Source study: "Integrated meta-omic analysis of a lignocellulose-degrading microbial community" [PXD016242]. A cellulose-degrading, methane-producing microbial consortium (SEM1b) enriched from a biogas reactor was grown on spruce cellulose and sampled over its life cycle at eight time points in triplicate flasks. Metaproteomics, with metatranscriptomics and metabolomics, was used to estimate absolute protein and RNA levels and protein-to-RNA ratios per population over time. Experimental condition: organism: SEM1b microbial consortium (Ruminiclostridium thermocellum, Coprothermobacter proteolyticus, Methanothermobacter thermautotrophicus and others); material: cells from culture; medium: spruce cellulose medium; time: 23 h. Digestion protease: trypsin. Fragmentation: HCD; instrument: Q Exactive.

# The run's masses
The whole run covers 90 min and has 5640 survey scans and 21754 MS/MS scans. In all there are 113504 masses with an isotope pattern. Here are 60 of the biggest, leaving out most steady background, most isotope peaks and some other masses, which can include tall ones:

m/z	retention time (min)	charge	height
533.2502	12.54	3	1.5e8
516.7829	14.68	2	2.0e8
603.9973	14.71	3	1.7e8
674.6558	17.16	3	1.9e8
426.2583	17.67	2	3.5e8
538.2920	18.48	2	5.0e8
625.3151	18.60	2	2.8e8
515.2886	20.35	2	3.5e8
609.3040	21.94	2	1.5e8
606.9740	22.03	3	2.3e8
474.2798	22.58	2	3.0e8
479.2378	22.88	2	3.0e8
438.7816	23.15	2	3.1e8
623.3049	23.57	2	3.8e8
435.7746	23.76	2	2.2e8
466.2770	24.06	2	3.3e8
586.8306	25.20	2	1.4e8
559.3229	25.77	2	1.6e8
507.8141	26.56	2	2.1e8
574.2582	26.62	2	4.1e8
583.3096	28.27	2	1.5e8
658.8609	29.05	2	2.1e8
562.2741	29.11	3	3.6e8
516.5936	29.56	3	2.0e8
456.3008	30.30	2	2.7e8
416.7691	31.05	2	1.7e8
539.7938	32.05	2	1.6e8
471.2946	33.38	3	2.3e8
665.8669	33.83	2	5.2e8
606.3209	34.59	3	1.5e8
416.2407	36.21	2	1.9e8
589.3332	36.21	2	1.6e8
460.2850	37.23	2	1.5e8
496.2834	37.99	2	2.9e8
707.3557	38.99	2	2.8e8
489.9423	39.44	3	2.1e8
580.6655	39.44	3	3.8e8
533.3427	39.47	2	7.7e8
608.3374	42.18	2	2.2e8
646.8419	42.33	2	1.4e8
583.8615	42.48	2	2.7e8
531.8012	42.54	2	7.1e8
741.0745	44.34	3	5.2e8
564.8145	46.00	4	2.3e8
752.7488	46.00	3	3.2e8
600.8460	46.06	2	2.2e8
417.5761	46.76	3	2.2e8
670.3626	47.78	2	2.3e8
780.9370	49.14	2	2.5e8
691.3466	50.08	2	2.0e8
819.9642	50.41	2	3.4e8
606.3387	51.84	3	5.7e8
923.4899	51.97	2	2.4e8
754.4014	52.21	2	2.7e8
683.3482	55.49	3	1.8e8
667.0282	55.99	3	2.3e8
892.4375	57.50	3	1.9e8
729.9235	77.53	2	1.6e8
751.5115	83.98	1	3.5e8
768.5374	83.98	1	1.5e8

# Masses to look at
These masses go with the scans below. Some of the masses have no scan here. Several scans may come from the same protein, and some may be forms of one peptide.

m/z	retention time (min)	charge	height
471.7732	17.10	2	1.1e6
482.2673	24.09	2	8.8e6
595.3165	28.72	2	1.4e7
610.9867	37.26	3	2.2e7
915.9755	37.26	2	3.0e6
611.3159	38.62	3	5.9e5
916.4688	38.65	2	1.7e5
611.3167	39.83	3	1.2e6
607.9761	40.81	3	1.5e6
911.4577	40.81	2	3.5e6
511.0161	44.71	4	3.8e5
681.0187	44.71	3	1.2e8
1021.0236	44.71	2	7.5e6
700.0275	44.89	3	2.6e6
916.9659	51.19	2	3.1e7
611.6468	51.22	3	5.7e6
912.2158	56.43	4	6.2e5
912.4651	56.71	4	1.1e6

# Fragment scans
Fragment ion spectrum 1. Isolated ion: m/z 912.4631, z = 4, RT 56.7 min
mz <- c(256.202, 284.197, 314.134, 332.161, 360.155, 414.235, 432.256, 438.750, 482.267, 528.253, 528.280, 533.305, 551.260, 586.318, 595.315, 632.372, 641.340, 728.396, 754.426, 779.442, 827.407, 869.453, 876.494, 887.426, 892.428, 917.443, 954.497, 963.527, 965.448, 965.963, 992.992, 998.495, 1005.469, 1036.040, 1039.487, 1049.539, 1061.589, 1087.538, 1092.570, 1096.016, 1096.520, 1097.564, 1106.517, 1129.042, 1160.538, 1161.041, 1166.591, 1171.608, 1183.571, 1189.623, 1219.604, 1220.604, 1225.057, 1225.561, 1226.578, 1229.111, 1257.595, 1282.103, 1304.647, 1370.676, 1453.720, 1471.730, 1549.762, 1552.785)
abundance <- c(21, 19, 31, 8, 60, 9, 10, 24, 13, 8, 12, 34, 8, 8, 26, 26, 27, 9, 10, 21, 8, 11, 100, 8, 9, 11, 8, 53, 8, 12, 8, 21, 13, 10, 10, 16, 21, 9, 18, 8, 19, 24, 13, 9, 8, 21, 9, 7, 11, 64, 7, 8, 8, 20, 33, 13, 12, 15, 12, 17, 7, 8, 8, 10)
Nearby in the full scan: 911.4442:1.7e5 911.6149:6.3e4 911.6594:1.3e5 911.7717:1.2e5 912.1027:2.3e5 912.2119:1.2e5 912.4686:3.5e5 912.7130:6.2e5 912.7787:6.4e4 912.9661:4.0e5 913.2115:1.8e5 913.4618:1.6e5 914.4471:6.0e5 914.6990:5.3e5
Likeliest peptide: YVQHILDEVC[+57.0215]ITVNKN[+0.9840]GIPFDPESPFVTSGIR selected as M+1
Confidence: 0.80
Other candidates: YVQHILDEVC[+57.0215]ITVN[+0.9840]KNGIPFDPESPFVTSGIR selected as M+1 [0.10]
Peak identities, taking the likeliest candidate: 314.134 [internal PES]; 332.161 [internal SPF]; 360.155 [internal PFD]; 414.235 [internal KN[+0.9840]GI]; 432.256 [y4]; 438.750 [y8(2+)]; 482.267 [y9(2+)]; 528.253 [b4]; 533.305 [y5]; 595.315 [y11(2+)]; 632.372 [y6]; 641.340 [b5]; 754.426 [b6]; 779.442 [y7]; 869.453 [b7]; 876.494 [y8]; 963.527 [y9]; 992.992 [b17(2+)]; 998.495 [b8]; 1049.539 [b18(2+)]; 1092.570 [y10]; 1097.564 [b9]; 1189.623 [y11]; 1220.604 [b21-17(2+)]; 1229.111 [b21(2+)]; 1257.595 [b10]; 1304.647 [y12]; 1370.676 [b11]; 1453.720 [b12-18]; 1471.730 [b12]; 1552.785 [b13-18]

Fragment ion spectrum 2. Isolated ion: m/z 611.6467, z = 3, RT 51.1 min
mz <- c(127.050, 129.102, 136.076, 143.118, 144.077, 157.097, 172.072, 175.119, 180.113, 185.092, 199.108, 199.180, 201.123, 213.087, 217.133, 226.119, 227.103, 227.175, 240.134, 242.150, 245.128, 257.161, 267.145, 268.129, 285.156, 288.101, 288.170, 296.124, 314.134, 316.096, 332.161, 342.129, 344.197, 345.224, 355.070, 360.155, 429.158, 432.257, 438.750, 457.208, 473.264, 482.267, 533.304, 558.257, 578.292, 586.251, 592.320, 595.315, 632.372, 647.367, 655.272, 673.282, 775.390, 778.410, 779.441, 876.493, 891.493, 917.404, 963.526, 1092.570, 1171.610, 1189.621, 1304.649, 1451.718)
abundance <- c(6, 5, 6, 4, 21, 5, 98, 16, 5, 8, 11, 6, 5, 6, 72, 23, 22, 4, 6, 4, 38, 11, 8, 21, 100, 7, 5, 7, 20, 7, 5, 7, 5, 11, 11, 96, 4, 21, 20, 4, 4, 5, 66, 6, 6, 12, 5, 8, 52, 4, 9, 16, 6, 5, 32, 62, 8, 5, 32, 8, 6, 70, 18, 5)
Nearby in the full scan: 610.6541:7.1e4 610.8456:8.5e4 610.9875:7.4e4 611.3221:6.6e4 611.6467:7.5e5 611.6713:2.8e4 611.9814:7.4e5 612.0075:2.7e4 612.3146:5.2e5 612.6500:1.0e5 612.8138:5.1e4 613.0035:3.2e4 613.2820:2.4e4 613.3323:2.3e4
Likeliest peptide: NGIPFDPESPFVTSGIR
Confidence: 0.99
Peak identities: 144.077 [a2]; 157.097 [internal SP-28]; 172.072 [b2]; 175.119 [y1]; 185.092 [internal SP]; 199.108 [internal PE-28]; 201.123 [internal VT]; 213.087 [internal DP]; 217.133 [internal PF-28]; 227.103 [internal PE]; 245.128 [internal PF]; 257.161 [a3]; 267.145 [b3-18]; 268.129 [b3-17]; 285.156 [b3]; 296.124 [internal PES-18]; 314.134 [internal PES]; 332.161 [internal SPF]; 342.129 [internal DPE]; 344.197 [internal PFV]; 345.224 [y3]; 360.155 [internal PFD]; 429.158 [internal DPES]; 432.257 [y4]; 438.750 [y8(2+)]; 457.208 [internal PFDP]; 473.264 [y9-18(2+)]; 482.267 [y9(2+)]; 533.304 [y5]; 558.257 [internal PESPF]; 586.251 [internal PFDPE]; 595.315 [y11(2+)]; 632.372 [y6]; 673.282 [internal PFDPES]; 779.441 [y7]; 876.493 [y8]; 963.526 [y9]; 1092.570 [y10]; 1171.610 [y11-18]; 1189.621 [y11]; 1304.649 [y12]; 1451.718 [y13]

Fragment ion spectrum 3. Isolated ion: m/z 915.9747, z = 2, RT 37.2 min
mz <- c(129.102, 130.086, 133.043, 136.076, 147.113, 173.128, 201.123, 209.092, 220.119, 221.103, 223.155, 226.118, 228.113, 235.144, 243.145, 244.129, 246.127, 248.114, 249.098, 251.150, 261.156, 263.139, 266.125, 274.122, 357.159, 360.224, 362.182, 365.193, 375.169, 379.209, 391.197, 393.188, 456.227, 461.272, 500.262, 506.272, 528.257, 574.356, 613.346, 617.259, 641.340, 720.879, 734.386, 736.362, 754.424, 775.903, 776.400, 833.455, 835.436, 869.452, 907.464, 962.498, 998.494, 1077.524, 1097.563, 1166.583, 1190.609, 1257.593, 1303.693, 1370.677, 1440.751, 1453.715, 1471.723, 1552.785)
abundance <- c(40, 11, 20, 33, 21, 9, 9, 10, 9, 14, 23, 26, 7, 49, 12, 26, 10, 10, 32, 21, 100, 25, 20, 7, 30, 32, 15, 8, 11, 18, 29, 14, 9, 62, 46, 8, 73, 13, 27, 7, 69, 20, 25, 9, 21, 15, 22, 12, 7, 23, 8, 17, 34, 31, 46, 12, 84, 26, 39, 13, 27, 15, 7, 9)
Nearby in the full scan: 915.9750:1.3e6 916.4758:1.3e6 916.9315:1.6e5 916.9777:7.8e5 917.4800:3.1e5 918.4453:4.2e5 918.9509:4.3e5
Likeliest peptide: YVQHILDEVC[+57.0215]ITVNK
Confidence: 0.99
Peak identities: 129.102 [y1-18]; 130.086 [y1-17]; 133.043 [immonium C(cam)]; 136.076 [immonium Y]; 147.113 [y1]; 173.128 [internal TV-28]; 201.123 [internal TV]; 223.155 [internal HI-28]; 235.144 [a2]; 243.145 [y2-18]; 244.129 [y2-17]; 246.127 [internal C[+57.0215]I-28]; 251.150 [internal HI]; 261.156 [y2]; 263.139 [b2]; 266.125 [internal QH]; 274.122 [internal C[+57.0215]I]; 357.159 [internal C[+57.0215]IT-18]; 360.224 [y3]; 365.193 [internal VQH]; 375.169 [internal C[+57.0215]IT]; 379.209 [internal QHI]; 391.197 [b3]; 461.272 [y4]; 500.262 [a4]; 528.257 [b4]; 574.356 [y5]; 613.346 [a5]; 641.340 [b5]; 720.879 [y12(2+)]; 734.386 [y6]; 736.362 [b12(2+)]; 754.424 [b6]; 775.903 [y13-18(2+)]; 776.400 [y13-17(2+)]; 833.455 [y7]; 869.452 [b7]; 907.464 [precursor-17(2+)]; 962.498 [y8]; 998.494 [b8]; 1077.524 [y9]; 1097.563 [b9]; 1190.609 [y10]; 1257.593 [b10]; 1303.693 [y11]; 1370.677 [b11]; 1440.751 [y12]; 1453.715 [b12-18]; 1471.723 [b12]; 1552.785 [b13-18]

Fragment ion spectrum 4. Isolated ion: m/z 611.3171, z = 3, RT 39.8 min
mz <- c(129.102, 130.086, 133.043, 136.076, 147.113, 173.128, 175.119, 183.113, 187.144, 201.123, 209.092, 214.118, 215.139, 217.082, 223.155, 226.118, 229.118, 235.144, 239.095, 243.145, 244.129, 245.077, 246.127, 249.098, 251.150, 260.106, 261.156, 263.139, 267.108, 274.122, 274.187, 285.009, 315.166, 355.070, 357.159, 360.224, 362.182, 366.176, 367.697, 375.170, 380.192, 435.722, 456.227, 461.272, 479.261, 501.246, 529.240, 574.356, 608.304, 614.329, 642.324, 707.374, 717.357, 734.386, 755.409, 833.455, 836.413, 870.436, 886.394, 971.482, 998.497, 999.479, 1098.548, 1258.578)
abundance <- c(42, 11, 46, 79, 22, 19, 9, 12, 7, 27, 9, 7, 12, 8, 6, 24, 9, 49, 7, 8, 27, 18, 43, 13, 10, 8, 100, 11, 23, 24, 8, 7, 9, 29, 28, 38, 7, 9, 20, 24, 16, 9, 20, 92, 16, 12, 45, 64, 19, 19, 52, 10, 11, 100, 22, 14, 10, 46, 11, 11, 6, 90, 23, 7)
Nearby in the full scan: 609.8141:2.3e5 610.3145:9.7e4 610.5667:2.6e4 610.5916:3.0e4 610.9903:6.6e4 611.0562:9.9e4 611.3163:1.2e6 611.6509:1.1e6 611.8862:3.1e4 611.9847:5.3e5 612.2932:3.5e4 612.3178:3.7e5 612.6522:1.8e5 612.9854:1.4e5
Against scan 3, this peptide measures about 0.99 Da heavier. Shared peaks include scan 3's b2, y1, y2, y3, y4, y5, y6 and y7. Moved by the same mass: that scan's b4 to 529.240, b5 to 642.324, b6 to 755.409, b7 to 870.436, b8 to 999.479.
Likeliest peptide: YVQ[+0.9840]HILDEVC[+57.0215]ITVNK
Confidence: 0.95
Peak identities: 129.102 [y1-18]; 130.086 [y1-17]; 133.043 [immonium C(cam)]; 136.076 [immonium Y]; 147.113 [y1]; 173.128 [internal TV-28]; 183.113 [internal TV-18]; 187.144 [internal IT-28]; 201.123 [internal TV]; 214.118 [internal VN]; 215.139 [internal IT]; 217.082 [internal DE-28]; 223.155 [internal HI-28]; 229.118 [internal VQ[+0.9840]]; 235.144 [a2]; 243.145 [y2-18]; 244.129 [y2-17]; 245.077 [internal DE]; 246.127 [internal C[+57.0215]I-28]; 251.150 [internal HI]; 260.106 [internal VC[+57.0215]]; 261.156 [y2]; 263.139 [b2]; 267.108 [internal Q[+0.9840]H]; 274.122 [internal C[+57.0215]I]; 315.166 [internal TVN]; 357.159 [internal C[+57.0215]IT-18]; 360.224 [y3]; 366.176 [internal VQ[+0.9840]H]; 367.697 [y6(2+)]; 375.170 [internal C[+57.0215]IT]; 380.192 [internal Q[+0.9840]HI]; 435.722 [b7(2+)]; 461.272 [y4]; 479.261 [internal VQ[+0.9840]HI]; 501.246 [a4]; 529.240 [b4]; 574.356 [y5]; 614.329 [a5]; 642.324 [b5]; 717.357 [y6-17]; 734.386 [y6]; 755.409 [b6]; 833.455 [y7]; 870.436 [b7]; 971.482 [a8]; 999.479 [b8]; 1098.548 [b9]; 1258.578 [b10]

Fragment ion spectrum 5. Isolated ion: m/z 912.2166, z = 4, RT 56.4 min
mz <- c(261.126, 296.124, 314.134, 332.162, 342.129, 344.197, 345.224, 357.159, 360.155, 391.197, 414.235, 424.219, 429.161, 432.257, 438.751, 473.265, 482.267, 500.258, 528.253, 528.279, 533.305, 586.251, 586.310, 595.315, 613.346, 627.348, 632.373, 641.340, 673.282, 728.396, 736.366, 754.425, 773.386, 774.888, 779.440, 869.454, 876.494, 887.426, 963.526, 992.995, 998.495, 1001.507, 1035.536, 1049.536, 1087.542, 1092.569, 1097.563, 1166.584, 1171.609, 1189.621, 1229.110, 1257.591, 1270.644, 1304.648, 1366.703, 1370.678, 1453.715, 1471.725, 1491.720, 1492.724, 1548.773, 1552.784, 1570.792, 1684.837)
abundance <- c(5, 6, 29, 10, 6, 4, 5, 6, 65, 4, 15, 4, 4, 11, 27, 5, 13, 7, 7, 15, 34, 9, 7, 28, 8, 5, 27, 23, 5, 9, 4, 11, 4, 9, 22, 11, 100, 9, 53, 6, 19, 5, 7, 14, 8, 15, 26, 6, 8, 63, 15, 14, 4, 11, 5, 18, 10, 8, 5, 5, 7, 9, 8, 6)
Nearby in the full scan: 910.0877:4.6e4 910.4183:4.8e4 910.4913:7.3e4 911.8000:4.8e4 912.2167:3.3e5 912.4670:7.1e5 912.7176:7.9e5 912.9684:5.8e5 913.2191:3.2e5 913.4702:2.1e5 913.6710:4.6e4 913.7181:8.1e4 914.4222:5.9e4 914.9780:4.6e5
Against scan 2, the neutral mass is about 1812.92 Da heavier. Shared peaks include that scan's y8, y8(2+), y9, y9(2+), y10, y11, y11(2+) and y12.
Likeliest peptide: YVQHILDEVC[+57.0215]ITVNKN[+0.9840]GIPFDPESPFVTSGIR
Confidence: 0.90
Peak identities: 296.124 [internal PES-18]; 314.134 [internal PES]; 332.162 [internal SPF]; 342.129 [internal DPE]; 344.197 [internal PFV]; 345.224 [y3]; 360.155 [internal PFD]; 391.197 [b3]; 414.235 [internal KN[+0.9840]GI]; 429.161 [internal DPES]; 432.257 [y4]; 438.751 [y8(2+)]; 473.265 [y9-18(2+)]; 482.267 [y9(2+)]; 500.258 [a4]; 528.253 [b4]; 533.305 [y5]; 586.251 [internal PFDPE]; 586.310 [y11-18(2+)]; 595.315 [y11(2+)]; 613.346 [a5]; 632.373 [y6]; 641.340 [b5]; 673.282 [internal PFDPES]; 736.366 [b12(2+)]; 754.425 [b6]; 774.888 [y14(2+)]; 779.440 [y7]; 869.454 [b7]; 876.494 [y8]; 963.526 [y9]; 992.995 [b17(2+)]; 998.495 [b8]; 1049.536 [b18(2+)]; 1092.569 [y10]; 1097.563 [b9]; 1189.621 [y11]; 1229.110 [b21(2+)]; 1257.591 [b10]; 1304.648 [y12]; 1370.678 [b11]; 1453.715 [b12-18]; 1471.725 [b12]; 1548.773 [y14]; 1552.784 [b13-18]; 1570.792 [b13]; 1684.837 [b14]

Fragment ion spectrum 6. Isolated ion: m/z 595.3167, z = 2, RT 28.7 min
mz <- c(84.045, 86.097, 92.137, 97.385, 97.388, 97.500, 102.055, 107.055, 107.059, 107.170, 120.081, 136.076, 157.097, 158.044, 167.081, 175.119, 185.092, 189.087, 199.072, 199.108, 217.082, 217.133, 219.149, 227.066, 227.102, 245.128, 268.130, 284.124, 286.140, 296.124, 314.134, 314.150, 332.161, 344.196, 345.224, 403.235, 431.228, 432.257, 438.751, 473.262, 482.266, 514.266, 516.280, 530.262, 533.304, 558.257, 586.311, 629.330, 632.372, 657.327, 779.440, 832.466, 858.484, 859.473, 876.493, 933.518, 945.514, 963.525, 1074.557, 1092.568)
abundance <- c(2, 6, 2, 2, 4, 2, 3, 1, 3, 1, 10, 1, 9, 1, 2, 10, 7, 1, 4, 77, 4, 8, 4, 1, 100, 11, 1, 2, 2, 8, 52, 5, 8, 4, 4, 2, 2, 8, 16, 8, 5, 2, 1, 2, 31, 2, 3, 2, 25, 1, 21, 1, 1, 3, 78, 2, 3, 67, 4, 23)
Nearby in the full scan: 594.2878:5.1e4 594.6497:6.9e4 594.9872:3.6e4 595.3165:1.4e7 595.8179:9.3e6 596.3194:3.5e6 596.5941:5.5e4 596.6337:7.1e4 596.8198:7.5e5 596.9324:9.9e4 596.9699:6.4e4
Against scan 2, the neutral mass is about 643.30 Da lighter. Shared peaks include that scan's y5, y6, y7, y8, y8(2+), y9, y9(2+) and y10.
Likeliest peptide: PESPFVTSGIR
Confidence: 0.99
Peak identities: 84.045 [immonium E-18]; 86.097 [immonium L/I]; 102.055 [immonium E]; 120.081 [immonium F]; 157.097 [internal SP-28]; 167.081 [internal SP-18]; 175.119 [y1]; 185.092 [internal SP]; 189.087 [internal TS]; 199.072 [internal ES-18]; 199.108 [a2]; 217.082 [internal ES]; 217.133 [internal PF-28]; 227.102 [b2]; 245.128 [internal PF]; 286.140 [a3]; 296.124 [b3-18]; 314.134 [b3]; 314.150 [internal SPF-18]; 332.161 [internal SPF]; 344.196 [internal PFV]; 345.224 [y3]; 431.228 [internal SPFV]; 432.257 [y4]; 438.751 [y8(2+)]; 473.262 [y9-18(2+)]; 482.266 [y9(2+)]; 516.280 [y5-17]; 530.262 [a5]; 533.304 [y5]; 558.257 [b5]; 586.311 [precursor-18(2+)]; 629.330 [a6]; 632.372 [y6]; 657.327 [b6]; 779.440 [y7]; 858.484 [y8-18]; 859.473 [y8-17]; 876.493 [y8]; 945.514 [y9-18]; 963.525 [y9]; 1074.557 [y10-18]; 1092.568 [y10]

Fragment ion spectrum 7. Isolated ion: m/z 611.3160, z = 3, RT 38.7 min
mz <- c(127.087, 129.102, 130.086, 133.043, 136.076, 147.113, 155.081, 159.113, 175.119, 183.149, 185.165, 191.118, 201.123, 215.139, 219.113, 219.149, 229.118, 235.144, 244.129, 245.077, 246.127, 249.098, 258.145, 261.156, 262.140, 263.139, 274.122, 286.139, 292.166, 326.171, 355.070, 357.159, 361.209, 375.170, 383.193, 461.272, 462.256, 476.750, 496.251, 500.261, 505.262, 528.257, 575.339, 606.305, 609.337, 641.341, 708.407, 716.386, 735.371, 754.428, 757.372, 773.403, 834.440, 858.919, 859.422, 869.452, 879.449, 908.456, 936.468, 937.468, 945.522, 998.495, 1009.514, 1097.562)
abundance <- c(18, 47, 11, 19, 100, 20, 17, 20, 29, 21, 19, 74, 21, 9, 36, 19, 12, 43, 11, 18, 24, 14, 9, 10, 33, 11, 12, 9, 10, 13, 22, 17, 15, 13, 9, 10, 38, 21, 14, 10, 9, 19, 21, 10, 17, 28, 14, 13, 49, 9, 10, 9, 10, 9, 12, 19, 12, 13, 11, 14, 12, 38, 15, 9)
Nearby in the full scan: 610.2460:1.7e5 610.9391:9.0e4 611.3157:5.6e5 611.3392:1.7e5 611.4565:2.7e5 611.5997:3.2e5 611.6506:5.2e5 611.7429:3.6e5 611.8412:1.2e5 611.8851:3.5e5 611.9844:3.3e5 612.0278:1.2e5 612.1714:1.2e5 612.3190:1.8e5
Against scan 3, this peptide measures about 0.99 Da heavier. The peaks in common include that scan's b2, b4, b5, b6, b7, b8, b9 and y1. Moved by the same mass: that scan's y2 to 262.140, y3 to 361.209, y4 to 462.256, y5 to 575.339, y6 to 735.371.
Likeliest peptide: YVQHILDEVC[+57.0215]ITVN[+0.9840]K
Confidence: 0.98
Peak identities: 129.102 [y1-18]; 130.086 [y1-17]; 133.043 [immonium C(cam)]; 136.076 [immonium Y]; 147.113 [y1]; 235.144 [a2]; 244.129 [y2-18]; 262.140 [y2]; 263.139 [b2]; 357.159 [internal C[+57.0215]IT-18]; 361.209 [y3]; 375.170 [internal C[+57.0215]IT]; 462.256 [y4]; 500.261 [a4]; 528.257 [b4]; 575.339 [y5]; 641.341 [b5]; 735.371 [y6]; 754.428 [b6]; 834.440 [y7]; 869.452 [b7]; 998.495 [b8]; 1097.562 [b9]

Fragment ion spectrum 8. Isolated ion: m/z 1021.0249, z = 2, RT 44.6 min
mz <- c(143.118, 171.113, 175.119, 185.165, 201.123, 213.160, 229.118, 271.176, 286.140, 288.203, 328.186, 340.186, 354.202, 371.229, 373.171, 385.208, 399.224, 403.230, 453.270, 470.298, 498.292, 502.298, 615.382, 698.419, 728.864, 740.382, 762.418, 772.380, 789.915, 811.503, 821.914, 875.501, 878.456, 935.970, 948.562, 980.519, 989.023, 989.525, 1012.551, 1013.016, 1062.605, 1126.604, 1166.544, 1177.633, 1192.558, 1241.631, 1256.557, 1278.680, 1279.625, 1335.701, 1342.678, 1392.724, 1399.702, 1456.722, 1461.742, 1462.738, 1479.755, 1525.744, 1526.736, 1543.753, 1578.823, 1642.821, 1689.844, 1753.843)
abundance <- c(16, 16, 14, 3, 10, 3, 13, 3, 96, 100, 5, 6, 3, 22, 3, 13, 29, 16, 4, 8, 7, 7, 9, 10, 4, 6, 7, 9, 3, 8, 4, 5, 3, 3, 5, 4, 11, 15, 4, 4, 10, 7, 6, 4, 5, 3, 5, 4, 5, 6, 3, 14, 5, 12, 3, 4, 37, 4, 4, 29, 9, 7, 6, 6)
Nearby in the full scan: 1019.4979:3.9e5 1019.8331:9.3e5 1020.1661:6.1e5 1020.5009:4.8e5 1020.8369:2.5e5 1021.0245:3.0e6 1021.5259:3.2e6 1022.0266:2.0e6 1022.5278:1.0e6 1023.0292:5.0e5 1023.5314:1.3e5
Likeliest peptide: GIDLVSGGTDNHLM[+15.9949]LVDLR
Confidence: 0.99
Peak identities: 143.118 [a2]; 171.113 [b2]; 175.119 [y1]; 185.165 [internal LV-28]; 201.123 [internal ID-28]; 213.160 [internal LV]; 229.118 [internal ID]; 271.176 [y2-17]; 286.140 [b3]; 288.203 [y2]; 328.186 [internal DLV]; 371.229 [a4]; 399.224 [b4]; 403.230 [y3]; 470.298 [a5]; 498.292 [b5]; 502.298 [y4]; 615.382 [y5]; 698.419 [y6-64]; 728.864 [y13(2+)]; 740.382 [y14-64(2+)]; 762.418 [y6]; 772.380 [y14(2+)]; 789.915 [y15-64(2+)]; 811.503 [y7-64]; 821.914 [y15(2+)]; 875.501 [y7]; 878.456 [y16(2+)]; 935.970 [y17(2+)]; 948.562 [y8-64]; 989.023 [precursor-64(2+)]; 989.525 [precursor-64(2+) 13C]; 1012.551 [y8]; 1062.605 [y9-64]; 1126.604 [y9]; 1166.544 [b12]; 1177.633 [y10-64]; 1241.631 [y10]; 1278.680 [y11-64]; 1279.625 [b13]; 1335.701 [y12-64]; 1342.678 [y11]; 1392.724 [y13-64]; 1399.702 [y12]; 1456.722 [y13]; 1479.755 [y14-64]; 1525.744 [y14-18]; 1526.736 [y14-17]; 1543.753 [y14]; 1578.823 [y15-64]; 1642.821 [y15]; 1689.844 [b17-64]; 1753.843 [b17]

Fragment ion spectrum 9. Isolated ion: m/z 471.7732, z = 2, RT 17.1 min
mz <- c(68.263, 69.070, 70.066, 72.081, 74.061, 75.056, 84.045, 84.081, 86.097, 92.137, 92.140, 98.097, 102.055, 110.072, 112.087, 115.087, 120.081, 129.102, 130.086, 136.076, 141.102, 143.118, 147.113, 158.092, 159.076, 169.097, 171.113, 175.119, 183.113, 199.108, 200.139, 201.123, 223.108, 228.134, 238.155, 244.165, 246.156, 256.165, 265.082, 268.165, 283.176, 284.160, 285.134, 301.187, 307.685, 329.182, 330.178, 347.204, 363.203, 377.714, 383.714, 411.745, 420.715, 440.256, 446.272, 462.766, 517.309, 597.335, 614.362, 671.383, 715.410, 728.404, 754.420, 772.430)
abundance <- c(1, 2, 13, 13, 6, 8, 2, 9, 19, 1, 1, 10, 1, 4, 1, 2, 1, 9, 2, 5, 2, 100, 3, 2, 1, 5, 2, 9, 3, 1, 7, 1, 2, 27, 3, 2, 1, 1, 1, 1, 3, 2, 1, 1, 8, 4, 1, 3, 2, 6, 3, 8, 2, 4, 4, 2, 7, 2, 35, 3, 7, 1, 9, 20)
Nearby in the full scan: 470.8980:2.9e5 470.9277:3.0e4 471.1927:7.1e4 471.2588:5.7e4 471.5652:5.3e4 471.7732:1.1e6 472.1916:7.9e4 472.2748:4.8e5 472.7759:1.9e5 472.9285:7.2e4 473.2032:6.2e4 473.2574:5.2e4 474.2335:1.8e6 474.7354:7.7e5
Likeliest peptide: [+57.0215]-IGTPAVTAR
Confidence: 0.85
Peak identities: 70.066 [immonium P]; 72.081 [immonium V]; 74.061 [immonium T]; 86.097 [immonium L/I]; 112.087 [immonium R-17]; 141.102 [internal PA-28]; 143.118 [a1]; 158.092 [y1-17]; 159.076 [internal GT]; 169.097 [internal PA]; 171.113 [b1]; 175.119 [y1]; 183.113 [internal VT-18]; 199.108 [internal TP]; 200.139 [a2]; 201.123 [internal VT]; 228.134 [b2]; 246.156 [y2]; 268.165 [internal PAV]; 301.187 [a3]; 307.685 [y6(2+)]; 329.182 [b3]; 330.178 [y3-17]; 347.204 [y3]; 377.714 [y8-18(2+)]; 446.272 [y4]; 462.766 [precursor-18(2+)]; 517.309 [y5]; 597.335 [y6-17]; 614.362 [y6]; 715.410 [y7]; 754.420 [y8-18]; 772.430 [y8]

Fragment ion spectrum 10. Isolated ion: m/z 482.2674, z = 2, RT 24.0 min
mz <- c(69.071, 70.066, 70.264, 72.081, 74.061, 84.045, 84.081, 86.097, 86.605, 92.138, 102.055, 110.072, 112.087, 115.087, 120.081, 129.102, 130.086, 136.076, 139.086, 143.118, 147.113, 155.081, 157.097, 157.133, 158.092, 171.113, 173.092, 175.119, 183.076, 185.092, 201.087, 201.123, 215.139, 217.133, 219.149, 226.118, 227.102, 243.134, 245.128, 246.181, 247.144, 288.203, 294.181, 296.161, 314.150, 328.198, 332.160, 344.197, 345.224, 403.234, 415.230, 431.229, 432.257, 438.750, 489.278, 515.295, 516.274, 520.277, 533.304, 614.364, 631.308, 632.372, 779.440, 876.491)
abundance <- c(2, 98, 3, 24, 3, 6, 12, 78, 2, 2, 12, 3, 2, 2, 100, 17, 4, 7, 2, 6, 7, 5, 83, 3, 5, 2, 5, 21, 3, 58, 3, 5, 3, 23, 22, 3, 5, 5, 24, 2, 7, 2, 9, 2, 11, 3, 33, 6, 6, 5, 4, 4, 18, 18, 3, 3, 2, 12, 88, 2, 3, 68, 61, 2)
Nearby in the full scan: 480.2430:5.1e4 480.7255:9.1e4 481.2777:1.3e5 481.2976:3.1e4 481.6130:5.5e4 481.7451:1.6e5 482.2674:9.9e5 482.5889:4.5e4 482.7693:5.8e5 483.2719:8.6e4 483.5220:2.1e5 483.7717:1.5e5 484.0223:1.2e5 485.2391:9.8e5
Compared with scan 6, this peptide measures about 226.10 Da lighter. Recurring here: scan 6's y1, y3, y4, y5, y6, y7, y8 and y8(2+). Shifted by that mass: scan 6's b5 to 332.160 (b3 here), b6 to 431.229 (b4 here).
Likeliest peptide: SPFVTSGIR
Confidence: 0.99
Peak identities: 70.066 [immonium P]; 72.081 [immonium V]; 74.061 [immonium T]; 86.097 [immonium L/I]; 112.087 [immonium R-17]; 120.081 [immonium F]; 143.118 [internal GI-28]; 157.097 [a2]; 158.092 [y1-17]; 171.113 [internal GI]; 175.119 [y1]; 185.092 [b2]; 201.123 [internal VT]; 217.133 [internal PF-28]; 219.149 [internal FV-28]; 245.128 [internal PF]; 247.144 [internal FV]; 288.203 [y2]; 314.150 [b3-18]; 328.198 [y3-17]; 332.160 [b3]; 344.197 [internal PFV]; 345.224 [y3]; 403.234 [a4]; 415.230 [y4-17]; 431.229 [b4]; 432.257 [y4]; 438.750 [y8(2+)]; 515.295 [y5-18]; 516.274 [y5-17]; 533.304 [y5]; 614.364 [y6-18]; 632.372 [y6]; 779.440 [y7]; 876.491 [y8]

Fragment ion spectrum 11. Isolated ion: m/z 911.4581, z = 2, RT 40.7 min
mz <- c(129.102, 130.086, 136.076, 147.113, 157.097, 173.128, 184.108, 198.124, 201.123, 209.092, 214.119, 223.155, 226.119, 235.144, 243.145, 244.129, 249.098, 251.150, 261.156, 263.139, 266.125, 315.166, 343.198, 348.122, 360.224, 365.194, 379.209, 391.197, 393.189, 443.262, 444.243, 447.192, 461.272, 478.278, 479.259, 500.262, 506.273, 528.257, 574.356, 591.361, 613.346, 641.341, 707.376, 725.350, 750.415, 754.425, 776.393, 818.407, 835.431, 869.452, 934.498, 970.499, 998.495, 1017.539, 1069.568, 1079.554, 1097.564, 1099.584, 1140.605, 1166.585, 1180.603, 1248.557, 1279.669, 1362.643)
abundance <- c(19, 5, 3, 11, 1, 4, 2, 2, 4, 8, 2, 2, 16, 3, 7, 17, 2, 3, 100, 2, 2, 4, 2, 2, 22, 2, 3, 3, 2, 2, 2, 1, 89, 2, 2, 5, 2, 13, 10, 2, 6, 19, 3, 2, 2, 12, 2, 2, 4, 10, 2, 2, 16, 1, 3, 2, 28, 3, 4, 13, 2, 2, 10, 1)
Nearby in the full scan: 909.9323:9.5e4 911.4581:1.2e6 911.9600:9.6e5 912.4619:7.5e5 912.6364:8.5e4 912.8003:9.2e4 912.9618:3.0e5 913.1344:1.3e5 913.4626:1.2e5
Compared with scan 3, the neutral mass is about 9.03 Da lighter. Shared peaks include that scan's b7, b8, b9, y1, y2, y3, y4 and y5. Moved by the same mass: that scan's b10 to 1248.557, y6 to 725.350.
Likeliest peptide: YVQHILDEVC[+47.9847]ITVNK
Confidence: 0.90
Peak identities: 129.102 [y1-18]; 130.086 [y1-17]; 136.076 [immonium Y]; 147.113 [y1]; 173.128 [internal TV-28]; 201.123 [internal TV]; 214.119 [internal VN]; 223.155 [internal HI-28]; 235.144 [a2]; 243.145 [y2-18]; 244.129 [y2-17]; 251.150 [internal HI]; 261.156 [y2]; 263.139 [b2]; 266.125 [internal QH]; 315.166 [internal TVN]; 343.198 [y3-17]; 360.224 [y3]; 365.194 [internal VQH]; 379.209 [internal QHI]; 391.197 [b3]; 443.262 [y4-18]; 444.243 [y4-17]; 461.272 [y4]; 478.278 [internal VQHI]; 479.259 [internal HILD]; 500.262 [a4]; 528.257 [b4]; 574.356 [y5]; 613.346 [a5]; 641.341 [b5]; 725.350 [y6]; 754.425 [b6]; 869.452 [b7]; 970.499 [a8]; 998.495 [b8]; 1069.568 [a9]; 1079.554 [b9-18]; 1097.564 [b9]; 1248.557 [b10]

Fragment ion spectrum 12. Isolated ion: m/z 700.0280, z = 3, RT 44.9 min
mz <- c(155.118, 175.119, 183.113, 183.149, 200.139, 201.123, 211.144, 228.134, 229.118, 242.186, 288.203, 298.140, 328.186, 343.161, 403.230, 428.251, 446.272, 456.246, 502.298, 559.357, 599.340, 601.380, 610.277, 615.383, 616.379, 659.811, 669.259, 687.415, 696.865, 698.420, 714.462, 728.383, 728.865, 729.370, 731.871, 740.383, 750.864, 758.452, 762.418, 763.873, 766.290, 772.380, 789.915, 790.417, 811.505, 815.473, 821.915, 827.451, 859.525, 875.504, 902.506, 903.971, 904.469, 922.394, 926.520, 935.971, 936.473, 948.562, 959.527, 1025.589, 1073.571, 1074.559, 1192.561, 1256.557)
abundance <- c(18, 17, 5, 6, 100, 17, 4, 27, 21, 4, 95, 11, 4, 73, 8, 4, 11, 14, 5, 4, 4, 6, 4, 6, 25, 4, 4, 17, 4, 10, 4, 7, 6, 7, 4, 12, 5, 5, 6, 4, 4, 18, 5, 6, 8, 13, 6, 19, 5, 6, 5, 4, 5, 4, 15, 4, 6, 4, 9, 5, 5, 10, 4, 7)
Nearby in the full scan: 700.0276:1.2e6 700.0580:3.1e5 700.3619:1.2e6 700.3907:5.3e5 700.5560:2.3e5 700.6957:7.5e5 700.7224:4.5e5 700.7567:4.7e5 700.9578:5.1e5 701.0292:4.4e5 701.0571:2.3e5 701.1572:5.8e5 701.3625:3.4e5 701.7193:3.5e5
Compared with scan 8, this peptide measures about 57.03 Da heavier. The peaks in common include scan 8's y4, y5, y6, y7, y13(2+), y14(2+), y15(2+) and y17(2+). Shifted by that mass: that scan's b2 to 228.134, b3 to 343.161, b4 to 456.246.
Likeliest peptide: [+57.0215]-GIDLVSGGTDNHLM[+15.9949]LVDLR
Confidence: 0.75
Peak identities: 175.119 [y1]; 200.139 [a2]; 201.123 [internal ID-28]; 228.134 [b2]; 229.118 [internal ID]; 288.203 [y2]; 328.186 [internal DLV]; 343.161 [b3]; 403.230 [y3]; 428.251 [a4]; 456.246 [b4]; 502.298 [y4]; 615.383 [y5]; 696.865 [y13-64(2+)]; 698.420 [y6-64]; 728.865 [y13(2+)]; 729.370 [y13(2+) 13C]; 740.383 [y14-64(2+)]; 762.418 [y6]; 763.873 [y14-17(2+)]; 772.380 [y14(2+)]; 789.915 [y15-64(2+)]; 790.417 [y15-64(2+) 13C]; 811.505 [y7-64]; 821.915 [y15(2+)]; 875.504 [y7]; 903.971 [y17-64(2+)]; 904.469 [y17-64(2+) 13C]; 935.971 [y17(2+)]; 936.473 [y17(2+) 13C]; 948.562 [y8-64]

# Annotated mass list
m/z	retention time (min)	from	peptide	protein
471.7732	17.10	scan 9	[+57.0215]-IGTPAVTAR	glyA
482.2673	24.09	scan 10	SPFVTSGIR	glyA
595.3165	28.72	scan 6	PESPFVTSGIR	glyA
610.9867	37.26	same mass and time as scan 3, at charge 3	YVQHILDEVC[+57.0215]ITVNK	glyA
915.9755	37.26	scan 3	YVQHILDEVC[+57.0215]ITVNK	glyA
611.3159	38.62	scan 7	YVQHILDEVC[+57.0215]ITVN[+0.9840]K	glyA
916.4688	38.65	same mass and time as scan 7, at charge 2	YVQHILDEVC[+57.0215]ITVN[+0.9840]K	glyA
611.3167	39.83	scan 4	YVQ[+0.9840]HILDEVC[+57.0215]ITVNK	glyA
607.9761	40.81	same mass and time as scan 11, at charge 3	YVQHILDEVC[+47.9847]ITVNK	glyA
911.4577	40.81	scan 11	YVQHILDEVC[+47.9847]ITVNK	glyA
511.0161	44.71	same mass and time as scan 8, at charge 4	GIDLVSGGTDNHLM[+15.9949]LVDLR	glyA
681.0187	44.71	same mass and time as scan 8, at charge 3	GIDLVSGGTDNHLM[+15.9949]LVDLR	glyA
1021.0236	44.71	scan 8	GIDLVSGGTDNHLM[+15.9949]LVDLR	glyA
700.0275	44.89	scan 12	[+57.0215]-GIDLVSGGTDNHLM[+15.9949]LVDLR (uncertain)	glyA, if the peptide is right
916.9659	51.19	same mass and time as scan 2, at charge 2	NGIPFDPESPFVTSGIR	glyA
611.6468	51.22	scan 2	NGIPFDPESPFVTSGIR	glyA
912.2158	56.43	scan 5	YVQHILDEVC[+57.0215]ITVNKN[+0.9840]GIPFDPESPFVTSGIR	glyA
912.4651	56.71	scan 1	YVQHILDEVC[+57.0215]ITVNKN[+0.9840]GIPFDPESPFVTSGIR selected as M+1 (uncertain)	glyA

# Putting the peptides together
- Scans 1, 2, 3, 4, 5, 6, 7, 8, 9, 10 and 11: 7 peptides of Serine hydroxymethyltransferase (glyA, A3DEB1, Acetivibrio thermocellus). These scans cover residues 303-321 and 329-369 of its 412 residues. Scan 12 may belong here too.